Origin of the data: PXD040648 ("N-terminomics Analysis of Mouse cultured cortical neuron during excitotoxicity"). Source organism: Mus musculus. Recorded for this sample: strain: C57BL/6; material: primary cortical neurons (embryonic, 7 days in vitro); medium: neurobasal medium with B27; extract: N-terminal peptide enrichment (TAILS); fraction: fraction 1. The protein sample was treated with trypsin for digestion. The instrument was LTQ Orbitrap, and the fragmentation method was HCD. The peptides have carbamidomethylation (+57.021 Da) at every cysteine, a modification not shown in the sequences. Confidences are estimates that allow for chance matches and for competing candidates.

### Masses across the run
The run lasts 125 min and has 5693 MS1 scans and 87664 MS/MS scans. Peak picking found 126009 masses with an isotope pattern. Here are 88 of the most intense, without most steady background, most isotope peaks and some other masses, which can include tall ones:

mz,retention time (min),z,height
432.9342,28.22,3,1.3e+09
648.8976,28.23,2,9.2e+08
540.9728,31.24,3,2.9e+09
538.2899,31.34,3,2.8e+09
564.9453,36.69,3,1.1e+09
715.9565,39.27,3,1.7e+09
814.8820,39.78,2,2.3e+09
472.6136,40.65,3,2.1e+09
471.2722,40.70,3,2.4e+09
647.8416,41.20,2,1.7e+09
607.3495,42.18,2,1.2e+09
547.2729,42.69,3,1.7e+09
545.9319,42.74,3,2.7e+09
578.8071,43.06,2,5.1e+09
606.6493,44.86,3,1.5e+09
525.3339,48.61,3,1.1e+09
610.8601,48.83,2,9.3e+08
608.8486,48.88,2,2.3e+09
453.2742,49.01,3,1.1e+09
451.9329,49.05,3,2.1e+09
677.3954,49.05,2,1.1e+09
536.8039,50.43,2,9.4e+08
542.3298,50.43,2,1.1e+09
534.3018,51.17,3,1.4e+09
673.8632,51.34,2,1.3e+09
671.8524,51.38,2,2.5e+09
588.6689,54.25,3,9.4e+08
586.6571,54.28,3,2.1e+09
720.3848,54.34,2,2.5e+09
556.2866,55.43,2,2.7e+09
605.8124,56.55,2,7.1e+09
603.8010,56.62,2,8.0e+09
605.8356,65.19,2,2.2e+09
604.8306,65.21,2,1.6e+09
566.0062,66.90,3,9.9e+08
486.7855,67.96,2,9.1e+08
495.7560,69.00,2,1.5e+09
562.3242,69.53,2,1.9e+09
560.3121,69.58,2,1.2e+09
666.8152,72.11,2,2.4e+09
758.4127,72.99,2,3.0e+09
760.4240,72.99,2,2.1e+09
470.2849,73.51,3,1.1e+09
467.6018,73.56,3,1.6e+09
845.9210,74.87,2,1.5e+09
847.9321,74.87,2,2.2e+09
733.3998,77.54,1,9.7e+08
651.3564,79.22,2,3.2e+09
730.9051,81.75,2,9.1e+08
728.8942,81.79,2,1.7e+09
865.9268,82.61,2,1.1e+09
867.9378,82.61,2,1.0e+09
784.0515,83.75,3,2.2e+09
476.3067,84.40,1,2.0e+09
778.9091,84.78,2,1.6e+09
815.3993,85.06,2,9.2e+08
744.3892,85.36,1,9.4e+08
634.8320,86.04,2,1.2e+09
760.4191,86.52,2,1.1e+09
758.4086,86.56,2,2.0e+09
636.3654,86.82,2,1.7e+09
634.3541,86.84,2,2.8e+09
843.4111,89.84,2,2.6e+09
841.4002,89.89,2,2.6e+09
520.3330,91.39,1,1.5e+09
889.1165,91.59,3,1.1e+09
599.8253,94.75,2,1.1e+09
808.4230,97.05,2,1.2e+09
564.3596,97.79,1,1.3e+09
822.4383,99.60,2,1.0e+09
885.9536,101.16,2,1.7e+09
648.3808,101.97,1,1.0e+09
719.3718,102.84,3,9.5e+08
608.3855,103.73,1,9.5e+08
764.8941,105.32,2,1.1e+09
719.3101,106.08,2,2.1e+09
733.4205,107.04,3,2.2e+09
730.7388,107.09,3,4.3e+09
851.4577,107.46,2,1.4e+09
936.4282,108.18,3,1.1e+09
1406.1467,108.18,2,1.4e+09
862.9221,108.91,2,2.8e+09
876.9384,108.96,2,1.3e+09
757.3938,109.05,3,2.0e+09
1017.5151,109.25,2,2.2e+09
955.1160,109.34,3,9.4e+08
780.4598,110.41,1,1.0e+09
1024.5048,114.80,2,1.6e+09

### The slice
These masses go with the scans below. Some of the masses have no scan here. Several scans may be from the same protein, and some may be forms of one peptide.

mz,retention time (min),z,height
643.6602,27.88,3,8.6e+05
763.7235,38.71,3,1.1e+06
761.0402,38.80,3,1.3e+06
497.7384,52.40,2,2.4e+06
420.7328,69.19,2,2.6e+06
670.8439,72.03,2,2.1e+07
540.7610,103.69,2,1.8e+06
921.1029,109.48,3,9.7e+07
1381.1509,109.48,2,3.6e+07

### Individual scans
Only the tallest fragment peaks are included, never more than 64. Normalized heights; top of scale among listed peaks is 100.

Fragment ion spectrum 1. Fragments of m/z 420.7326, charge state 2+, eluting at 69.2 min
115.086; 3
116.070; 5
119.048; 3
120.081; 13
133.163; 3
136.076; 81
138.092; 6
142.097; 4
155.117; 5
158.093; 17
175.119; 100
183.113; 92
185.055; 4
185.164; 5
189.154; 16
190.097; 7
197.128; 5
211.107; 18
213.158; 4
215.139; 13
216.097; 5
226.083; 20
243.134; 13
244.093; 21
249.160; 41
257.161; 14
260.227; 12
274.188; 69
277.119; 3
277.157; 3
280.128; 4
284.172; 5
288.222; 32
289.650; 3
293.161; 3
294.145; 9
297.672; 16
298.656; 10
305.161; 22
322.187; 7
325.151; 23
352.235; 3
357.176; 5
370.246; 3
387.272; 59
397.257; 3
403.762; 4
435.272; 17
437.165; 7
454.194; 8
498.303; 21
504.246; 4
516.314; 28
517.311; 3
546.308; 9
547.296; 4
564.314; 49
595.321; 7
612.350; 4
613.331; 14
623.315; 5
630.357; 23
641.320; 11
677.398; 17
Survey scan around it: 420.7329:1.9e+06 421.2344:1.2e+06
Rank 1: (pyro)-QVNELVR (confidence 99%)
Annotation: 158.093 [y1-NH3] | 175.119 [y1] | 183.113 [a2] | 185.164 [internal LV-CO] | 211.107 [b2] | 213.158 [internal LV] | 215.139 [internal EL-CO] | 216.097 [internal NE-CO] | 226.083 [internal NE-H2O] | 243.134 [internal EL] | 244.093 [internal NE] | 257.161 [y2-NH3] | 274.188 [y2] | 325.151 [b3] | 357.176 [internal NEL] | 370.246 [y3-NH3] | 387.272 [y3] | 437.165 [b4-NH3] | 454.194 [b4] | 498.303 [y4-H2O] | 516.314 [y4] | 612.350 [y5-H2O] | 613.331 [y5-NH3] | 630.357 [y5]

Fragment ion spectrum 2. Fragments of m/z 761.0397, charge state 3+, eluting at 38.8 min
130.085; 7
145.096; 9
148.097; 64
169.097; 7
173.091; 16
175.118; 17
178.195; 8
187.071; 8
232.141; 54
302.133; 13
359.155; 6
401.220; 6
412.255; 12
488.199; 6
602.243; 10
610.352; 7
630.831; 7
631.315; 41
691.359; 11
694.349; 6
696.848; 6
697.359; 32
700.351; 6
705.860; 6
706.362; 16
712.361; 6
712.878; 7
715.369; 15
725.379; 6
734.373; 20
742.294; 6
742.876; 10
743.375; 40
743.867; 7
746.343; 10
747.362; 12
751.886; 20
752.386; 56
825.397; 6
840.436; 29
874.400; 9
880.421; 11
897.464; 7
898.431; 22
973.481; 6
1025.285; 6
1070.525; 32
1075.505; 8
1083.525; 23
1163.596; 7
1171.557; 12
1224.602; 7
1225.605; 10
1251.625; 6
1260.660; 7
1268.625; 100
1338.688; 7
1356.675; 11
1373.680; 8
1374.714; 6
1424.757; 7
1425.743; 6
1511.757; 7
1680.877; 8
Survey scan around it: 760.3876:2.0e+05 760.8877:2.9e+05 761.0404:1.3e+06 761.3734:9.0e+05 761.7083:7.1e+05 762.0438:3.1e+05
Rank 1: (me2)-SGEGENPASK(me2)PTPVQDVQGDGR (confidence 90%)
Annotation: 145.096 [a2] | 169.097 [internal PA] | 173.091 [b2] | 175.118 [y1] | 187.071 [internal GE] | 232.141 [y2] | 302.133 [b3] | 359.155 [b4] | 412.255 [internal PASK(me2)] | 488.199 [b5] | 602.243 [b6] | 610.352 [internal PASK(me2)PT] | 631.315 [y6] | 712.878 [y13++] | 746.343 [y7] | 840.436 [y16++] | 874.400 [y8] | 897.464 [y17++] | 973.481 [y9] | 1070.525 [y10] | 1083.525 [y21++] | 1171.557 [y11] | 1268.625 [y12] | 1424.757 [y13] | 1511.757 [y14]

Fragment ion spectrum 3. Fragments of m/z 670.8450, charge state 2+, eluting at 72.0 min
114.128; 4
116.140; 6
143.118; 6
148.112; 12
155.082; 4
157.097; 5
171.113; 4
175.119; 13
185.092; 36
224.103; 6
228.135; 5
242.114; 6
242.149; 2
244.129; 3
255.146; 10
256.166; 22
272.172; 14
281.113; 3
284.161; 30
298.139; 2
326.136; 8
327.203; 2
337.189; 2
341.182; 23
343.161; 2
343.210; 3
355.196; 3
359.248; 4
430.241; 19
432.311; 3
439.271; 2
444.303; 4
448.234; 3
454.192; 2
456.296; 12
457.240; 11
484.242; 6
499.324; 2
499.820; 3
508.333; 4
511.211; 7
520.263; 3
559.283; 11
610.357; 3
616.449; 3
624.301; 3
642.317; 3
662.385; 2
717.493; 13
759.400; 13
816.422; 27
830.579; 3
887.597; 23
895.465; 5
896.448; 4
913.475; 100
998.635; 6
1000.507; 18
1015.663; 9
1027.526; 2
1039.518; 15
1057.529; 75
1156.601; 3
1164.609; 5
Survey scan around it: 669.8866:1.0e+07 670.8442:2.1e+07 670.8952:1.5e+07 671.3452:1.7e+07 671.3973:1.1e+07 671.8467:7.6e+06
Rank 1: (ac)-AAVGSPGSLESAPR (confidence 99%)
Annotation: 143.118 [internal AV-CO] | 155.082 [internal PG] | 157.097 [a2] | 171.113 [internal AV] | 175.119 [y1] | 185.092 [b2] | 224.103 [internal GSP-H2O] | 228.135 [internal AVG] | 242.114 [internal GSP] | 244.129 [internal VGS] | 255.146 [y2-NH3] | 256.166 [a3] | 272.172 [y2] | 284.161 [b3] | 341.182 [b4] | 343.210 [y3] | 355.196 [internal PGSL] | 430.241 [y4] | 448.234 [y9-H2O++] | 457.240 [y9++] | 484.242 [internal PGSLE] | 520.263 [y11-H2O++] | 559.283 [y5] | 759.400 [y7] | 816.422 [y8] | 895.465 [y9-H2O] | 896.448 [y9-NH3] | 913.475 [y9] | 1000.507 [y10] | 1039.518 [y11-H2O] | 1057.529 [y11] | 1156.601 [y12]

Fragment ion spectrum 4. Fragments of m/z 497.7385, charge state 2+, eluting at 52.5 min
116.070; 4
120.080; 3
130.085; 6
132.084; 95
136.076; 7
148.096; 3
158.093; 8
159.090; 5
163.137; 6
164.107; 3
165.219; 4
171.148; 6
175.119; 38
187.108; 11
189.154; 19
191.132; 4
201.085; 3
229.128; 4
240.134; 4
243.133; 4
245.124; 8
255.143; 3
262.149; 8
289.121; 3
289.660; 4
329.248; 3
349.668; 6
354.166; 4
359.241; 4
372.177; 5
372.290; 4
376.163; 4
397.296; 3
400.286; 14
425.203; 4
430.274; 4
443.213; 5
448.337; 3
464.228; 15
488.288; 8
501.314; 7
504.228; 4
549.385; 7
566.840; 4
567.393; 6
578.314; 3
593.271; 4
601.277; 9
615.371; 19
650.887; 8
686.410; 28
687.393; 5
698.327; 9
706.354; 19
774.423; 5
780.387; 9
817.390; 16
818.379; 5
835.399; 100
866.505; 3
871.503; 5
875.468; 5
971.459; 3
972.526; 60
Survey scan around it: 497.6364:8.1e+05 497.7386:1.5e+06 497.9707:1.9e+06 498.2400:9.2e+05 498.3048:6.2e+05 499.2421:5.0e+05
Rank 1: (me2)-MELEAMSR (confidence 90%)
Annotation: 132.084 [a1] | 158.093 [y1-NH3] | 175.119 [y1] | 201.085 [internal EA] | 243.133 [internal EL] | 245.124 [y2-NH3] | 262.149 [y2] | 289.121 [b2] | 354.166 [internal ELE-H2O] | 372.177 [internal ELE] | 376.163 [y3-NH3] | 443.213 [internal ELEA] | 464.228 [y4] | 593.271 [y5] | 706.354 [y6] | 817.390 [y7-H2O] | 818.379 [y7-NH3] | 835.399 [y7]

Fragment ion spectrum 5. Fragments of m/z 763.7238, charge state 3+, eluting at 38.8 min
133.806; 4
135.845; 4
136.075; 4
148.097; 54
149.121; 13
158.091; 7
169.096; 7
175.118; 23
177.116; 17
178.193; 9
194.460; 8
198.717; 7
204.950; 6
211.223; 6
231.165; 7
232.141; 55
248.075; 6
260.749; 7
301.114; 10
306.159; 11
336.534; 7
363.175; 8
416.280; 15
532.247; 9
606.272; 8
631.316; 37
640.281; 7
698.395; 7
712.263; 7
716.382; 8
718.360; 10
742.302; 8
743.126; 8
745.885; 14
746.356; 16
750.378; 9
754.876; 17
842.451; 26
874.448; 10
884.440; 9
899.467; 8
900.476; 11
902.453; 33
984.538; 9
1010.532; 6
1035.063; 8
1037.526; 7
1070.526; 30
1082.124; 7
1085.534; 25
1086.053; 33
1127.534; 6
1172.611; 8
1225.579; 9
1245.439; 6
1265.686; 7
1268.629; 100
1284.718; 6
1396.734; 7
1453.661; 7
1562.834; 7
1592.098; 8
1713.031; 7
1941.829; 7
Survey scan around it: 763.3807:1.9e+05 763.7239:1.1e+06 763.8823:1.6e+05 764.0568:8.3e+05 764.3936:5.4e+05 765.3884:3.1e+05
Against scan 2, this peptide measures about 8.05 Da heavier. Recurring here: that scan's y1, y2, y6, y7, y10 and y12.
Rank 1: (me2+4)-SGEGENPASK(me2+4)PTPVQDVQGDGR (confidence 90%)
Annotation: 149.121 [a2] | 158.091 [y1-NH3] | 169.096 [internal PA] | 175.118 [y1] | 177.116 [b2] | 232.141 [y2] | 301.114 [internal GEN] | 306.159 [b3] | 363.175 [b4] | 416.280 [internal PASK(me2+4)] | 532.247 [y5] | 606.272 [b6] | 631.316 [y6] | 746.356 [y7] | 842.451 [y16++] | 899.467 [y17++] | 1070.526 [y10] | 1085.534 [y21++] | 1268.629 [y12]

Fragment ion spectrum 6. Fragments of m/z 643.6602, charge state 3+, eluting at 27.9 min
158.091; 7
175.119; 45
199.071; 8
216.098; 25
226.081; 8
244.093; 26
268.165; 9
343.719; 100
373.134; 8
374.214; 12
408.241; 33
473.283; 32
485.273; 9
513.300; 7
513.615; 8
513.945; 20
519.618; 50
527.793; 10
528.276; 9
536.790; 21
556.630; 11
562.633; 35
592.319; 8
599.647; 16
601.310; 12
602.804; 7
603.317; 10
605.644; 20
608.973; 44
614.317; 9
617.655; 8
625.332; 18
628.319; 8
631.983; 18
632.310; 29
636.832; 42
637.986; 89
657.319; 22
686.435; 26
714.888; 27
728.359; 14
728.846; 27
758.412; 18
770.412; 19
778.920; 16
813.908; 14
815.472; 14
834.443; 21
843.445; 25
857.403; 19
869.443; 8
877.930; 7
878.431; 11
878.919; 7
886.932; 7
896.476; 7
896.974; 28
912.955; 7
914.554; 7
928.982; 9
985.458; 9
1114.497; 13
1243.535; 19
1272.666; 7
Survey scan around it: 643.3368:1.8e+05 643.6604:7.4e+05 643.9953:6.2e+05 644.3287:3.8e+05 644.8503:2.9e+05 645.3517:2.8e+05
Rank 1: NEEQK(me2)AEQEEGK(me2)VAQR (confidence 90%)
Annotation: 158.091 [y1-NH3] | 175.119 [y1] | 216.098 [a2] | 226.081 [b2-H2O] | 244.093 [b2] | 343.719 [y6++] | 373.134 [b3] | 374.214 [y3] | 408.241 [y7++] | 473.283 [y4] | 485.273 [internal EQK(me2)A] | 519.618 [y13+++] | 527.793 [y9-H2O++] | 528.276 [y9-NH3++] | 536.790 [y9++] | 562.633 [y14+++] | 601.310 [y10++] | 605.644 [y15+++] | 628.319 [y11-NH3++] | 636.832 [y11++] | 637.986 [precursor-NH3+++] | 657.319 [b5] | 686.435 [y6] | 714.888 [y12++] | 728.359 [b6] | 728.846 [b12++] | 770.412 [y13-NH3++] | 778.920 [y13++] | 813.908 [b14++] | 815.472 [y7] | 834.443 [y14-H2O++] | 843.445 [y14++] | 857.403 [b7] | 877.930 [b15++] | 878.431 [b15++ isotope] | 985.458 [b8] | 1114.497 [b9] | 1243.535 [b10] | 1272.666 [y11]

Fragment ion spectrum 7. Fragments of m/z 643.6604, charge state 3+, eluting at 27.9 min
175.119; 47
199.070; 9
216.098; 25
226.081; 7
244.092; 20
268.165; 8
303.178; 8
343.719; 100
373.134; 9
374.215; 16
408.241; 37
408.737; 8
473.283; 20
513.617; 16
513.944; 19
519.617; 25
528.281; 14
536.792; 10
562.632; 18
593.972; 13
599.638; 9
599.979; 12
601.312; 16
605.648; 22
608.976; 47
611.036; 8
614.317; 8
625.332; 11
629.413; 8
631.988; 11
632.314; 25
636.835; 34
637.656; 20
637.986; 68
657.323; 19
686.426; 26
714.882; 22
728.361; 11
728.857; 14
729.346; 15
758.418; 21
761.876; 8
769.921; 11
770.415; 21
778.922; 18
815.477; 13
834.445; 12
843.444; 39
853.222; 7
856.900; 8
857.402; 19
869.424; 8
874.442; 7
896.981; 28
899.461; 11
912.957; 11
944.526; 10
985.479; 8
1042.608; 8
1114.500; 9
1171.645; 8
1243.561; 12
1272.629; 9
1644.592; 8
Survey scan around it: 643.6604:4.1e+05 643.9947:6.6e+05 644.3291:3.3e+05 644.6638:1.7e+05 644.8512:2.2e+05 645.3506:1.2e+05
The same precursor as scan 6 and at about the same time. Shared peaks include that scan's y10++, y11++, y12++, y13++, y13+++, y14++, y14+++ and y15+++.
Rank 1: NEEQK(me2)AEQEEGK(me2)VAQR (confidence 90%)
Annotation: 175.119 [y1] | 216.098 [a2] | 226.081 [b2-H2O] | 244.092 [b2] | 303.178 [y2] | 343.719 [y6++] | 373.134 [b3] | 374.215 [y3] | 408.241 [y7++] | 473.283 [y4] | 519.617 [y13+++] | 528.281 [y9-NH3++] | 536.792 [y9++] | 562.632 [y14+++] | 601.312 [y10++] | 605.648 [y15+++] | 629.413 [y5] | 636.835 [y11++] | 637.656 [precursor-H2O+++] | 637.986 [precursor-NH3+++] | 657.323 [b5] | 686.426 [y6] | 714.882 [y12++] | 728.361 [b6] | 728.857 [b12++] | 769.921 [y13-H2O++] | 770.415 [y13-NH3++] | 778.922 [y13++] | 815.477 [y7] | 834.445 [y14-H2O++] | 843.444 [y14++] | 857.402 [b7] | 869.424 [b15-NH3++] | 899.461 [y15-NH3++] | 944.526 [y8] | 1114.500 [b9] | 1243.561 [b10] | 1272.629 [y11]

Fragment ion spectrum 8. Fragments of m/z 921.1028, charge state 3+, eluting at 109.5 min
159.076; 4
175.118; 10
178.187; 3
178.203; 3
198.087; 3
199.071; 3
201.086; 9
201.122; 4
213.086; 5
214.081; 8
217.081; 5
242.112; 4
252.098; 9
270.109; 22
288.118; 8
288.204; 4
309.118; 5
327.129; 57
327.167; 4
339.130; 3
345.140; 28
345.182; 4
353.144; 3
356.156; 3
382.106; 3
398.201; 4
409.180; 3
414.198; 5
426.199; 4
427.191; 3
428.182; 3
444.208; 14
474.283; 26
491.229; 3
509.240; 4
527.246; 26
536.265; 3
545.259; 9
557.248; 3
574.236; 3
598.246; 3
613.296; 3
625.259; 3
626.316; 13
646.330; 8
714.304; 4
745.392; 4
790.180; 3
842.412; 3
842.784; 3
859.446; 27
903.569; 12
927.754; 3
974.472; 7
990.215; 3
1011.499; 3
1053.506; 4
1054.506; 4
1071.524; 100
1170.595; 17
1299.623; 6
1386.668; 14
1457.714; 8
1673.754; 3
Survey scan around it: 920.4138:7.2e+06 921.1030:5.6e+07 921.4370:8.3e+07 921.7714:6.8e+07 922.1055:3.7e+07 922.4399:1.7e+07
Rank 1: (ac)-ASSGVTVSAAGSASEASEVPDNVGDWLR (confidence 99%)
Annotation: 159.076 [internal SA] | 175.118 [y1] | 199.071 [internal SE-H2O] | 201.086 [b2] | 201.122 [internal VT] | 213.086 [internal PD] | 217.081 [internal SE] | 270.109 [b3-H2O] | 288.118 [b3] | 288.204 [y2] | 327.129 [b4-H2O] | 345.140 [b4] | 426.199 [b5-H2O] | 444.208 [b5] | 474.283 [y3] | 527.246 [b6-H2O] | 536.265 [y9++] | 545.259 [b6] | 598.246 [internal PDNVGD] | 626.316 [b7-H2O] | 646.330 [y5] | 745.392 [y6] | 842.412 [y7-NH3] | 859.446 [y7] | 974.472 [y8] | 1053.506 [y9-H2O] | 1054.506 [y9-NH3] | 1071.524 [y9] | 1170.595 [y10] | 1299.623 [y11] | 1386.668 [y12] | 1457.714 [y13] | 1673.754 [y15]

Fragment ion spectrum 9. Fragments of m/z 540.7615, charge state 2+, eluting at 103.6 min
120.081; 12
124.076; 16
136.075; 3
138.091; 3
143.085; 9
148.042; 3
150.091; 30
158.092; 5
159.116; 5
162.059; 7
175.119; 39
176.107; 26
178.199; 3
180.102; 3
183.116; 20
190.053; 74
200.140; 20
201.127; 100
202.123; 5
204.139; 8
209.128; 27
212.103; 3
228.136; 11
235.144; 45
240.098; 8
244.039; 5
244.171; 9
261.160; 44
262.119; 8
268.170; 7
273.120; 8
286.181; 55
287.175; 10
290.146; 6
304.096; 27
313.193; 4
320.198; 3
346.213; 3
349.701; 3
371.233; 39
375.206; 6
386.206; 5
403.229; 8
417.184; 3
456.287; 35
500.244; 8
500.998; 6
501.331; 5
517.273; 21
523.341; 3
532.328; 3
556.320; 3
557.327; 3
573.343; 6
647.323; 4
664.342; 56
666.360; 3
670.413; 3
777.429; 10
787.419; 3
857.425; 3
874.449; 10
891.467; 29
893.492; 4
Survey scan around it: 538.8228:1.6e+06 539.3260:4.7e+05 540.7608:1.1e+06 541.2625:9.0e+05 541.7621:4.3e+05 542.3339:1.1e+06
Rank 1: (ac)-M(ox)NLFNLDR (confidence 99%)
Annotation: 120.081 [imm F] | 158.092 [y1-NH3] | 162.059 [a1] | 175.119 [y1] | 190.053 [b1] | 240.098 [b2-CH4SO] | 273.120 [y2-NH3] | 290.146 [y2] | 304.096 [b2] | 375.206 [internal NLF] | 386.206 [y3-NH3] | 403.229 [y3] | 417.184 [b3] | 500.244 [y4-NH3] | 517.273 [y4] | 664.342 [y5] | 777.429 [y6] | 874.449 [y7-NH3] | 891.467 [y7]

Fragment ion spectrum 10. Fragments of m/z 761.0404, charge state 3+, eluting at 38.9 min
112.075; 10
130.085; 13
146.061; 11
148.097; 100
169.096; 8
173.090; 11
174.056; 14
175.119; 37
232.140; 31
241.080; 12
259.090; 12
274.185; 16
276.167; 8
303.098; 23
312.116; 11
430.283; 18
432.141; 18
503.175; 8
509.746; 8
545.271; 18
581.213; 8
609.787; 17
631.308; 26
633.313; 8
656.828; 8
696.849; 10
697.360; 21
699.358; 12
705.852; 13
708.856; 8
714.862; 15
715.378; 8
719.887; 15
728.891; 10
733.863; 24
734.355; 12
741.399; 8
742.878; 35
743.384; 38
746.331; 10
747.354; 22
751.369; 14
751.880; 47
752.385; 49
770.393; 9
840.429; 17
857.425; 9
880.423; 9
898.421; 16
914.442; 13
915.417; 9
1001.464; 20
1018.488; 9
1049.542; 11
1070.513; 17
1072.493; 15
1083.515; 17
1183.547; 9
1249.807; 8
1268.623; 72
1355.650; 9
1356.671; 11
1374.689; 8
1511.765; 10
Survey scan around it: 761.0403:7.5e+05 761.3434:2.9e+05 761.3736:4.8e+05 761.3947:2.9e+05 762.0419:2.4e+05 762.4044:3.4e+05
Rank 1: (me2)-SGEGENPASK(me2)PTPVQDVQGDGR (confidence 40%)
Annotation: 173.090 [b2] | 175.119 [y1] | 232.140 [y2] | 631.308 [y6] | 746.331 [y7] | 840.429 [y16++] | 1070.513 [y10] | 1083.515 [y21++] | 1268.623 [y12] | 1511.765 [y14]

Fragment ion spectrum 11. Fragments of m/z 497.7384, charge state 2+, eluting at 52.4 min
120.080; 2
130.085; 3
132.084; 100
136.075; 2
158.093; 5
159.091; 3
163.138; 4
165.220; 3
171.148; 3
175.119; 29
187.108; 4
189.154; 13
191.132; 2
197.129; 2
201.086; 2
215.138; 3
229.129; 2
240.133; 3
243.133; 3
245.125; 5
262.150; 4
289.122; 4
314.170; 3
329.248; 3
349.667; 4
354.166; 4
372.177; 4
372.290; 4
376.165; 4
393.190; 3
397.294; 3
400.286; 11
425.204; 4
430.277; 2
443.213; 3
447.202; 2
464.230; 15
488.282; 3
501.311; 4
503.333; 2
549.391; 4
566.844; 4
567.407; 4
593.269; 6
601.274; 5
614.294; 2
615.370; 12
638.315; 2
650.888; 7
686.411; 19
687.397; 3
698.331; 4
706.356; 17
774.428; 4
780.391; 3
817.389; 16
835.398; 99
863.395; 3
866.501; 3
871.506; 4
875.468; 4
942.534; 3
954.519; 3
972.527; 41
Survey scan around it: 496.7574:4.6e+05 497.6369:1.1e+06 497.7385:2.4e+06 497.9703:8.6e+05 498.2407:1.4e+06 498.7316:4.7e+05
The same precursor as scan 4 and at about the same time. Recurring here: that scan's b2, y1, y2, y4, y5, y6 and y7.
Rank 1: (me2)-MELEAMSR (confidence 90%)
Annotation: 132.084 [a1] | 158.093 [y1-NH3] | 175.119 [y1] | 201.086 [internal EA] | 215.138 [internal EL-CO] | 243.133 [internal EL] | 245.125 [y2-NH3] | 262.150 [y2] | 289.122 [b2] | 314.170 [internal LEA] | 354.166 [internal ELE-H2O] | 372.177 [internal ELE] | 376.165 [y3-NH3] | 393.190 [y3] | 443.213 [internal ELEA] | 447.202 [y4-NH3] | 464.230 [y4] | 593.269 [y5] | 706.356 [y6] | 817.389 [y7-H2O] | 835.398 [y7]

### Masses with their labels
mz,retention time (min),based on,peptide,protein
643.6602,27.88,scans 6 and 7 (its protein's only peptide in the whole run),NEEQK(me2)AEQEEGK(me2)VAQR,Pnn (rests on one peptide)
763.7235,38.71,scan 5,(me2+4)-SGEGENPASK(me2+4)PTPVQDVQGDGR,Pafah1b3
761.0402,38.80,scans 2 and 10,(me2)-SGEGENPASK(me2)PTPVQDVQGDGR,Pafah1b3
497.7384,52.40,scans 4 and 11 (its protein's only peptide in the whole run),(me2)-MELEAMSR,Tmem258 (rests on one peptide)
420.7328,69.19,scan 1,(pyro)-QVNELVR,Pafah1b3
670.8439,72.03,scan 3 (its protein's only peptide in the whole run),(ac)-AAVGSPGSLESAPR,Qtrt1 (rests on one peptide)
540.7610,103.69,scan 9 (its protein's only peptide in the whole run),(ac)-M(ox)NLFNLDR,Smarcad1 (rests on one peptide)
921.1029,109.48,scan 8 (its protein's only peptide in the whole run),(ac)-ASSGVTVSAAGSASEASEVPDNVGDWLR,Tomm6 (rests on one peptide)
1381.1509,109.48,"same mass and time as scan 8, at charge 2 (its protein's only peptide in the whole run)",(ac)-ASSGVTVSAAGSASEASEVPDNVGDWLR,Tomm6 (rests on one peptide)

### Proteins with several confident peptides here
- Scans 1, 2 and 5: 2 peptides of Platelet-activating factor acetylhydrolase IB subunit alpha1 (Pafah1b3, Q61205). These scans cover residues 2-23 and 155-161 of its 232 residues. Scan 10 may belong here too.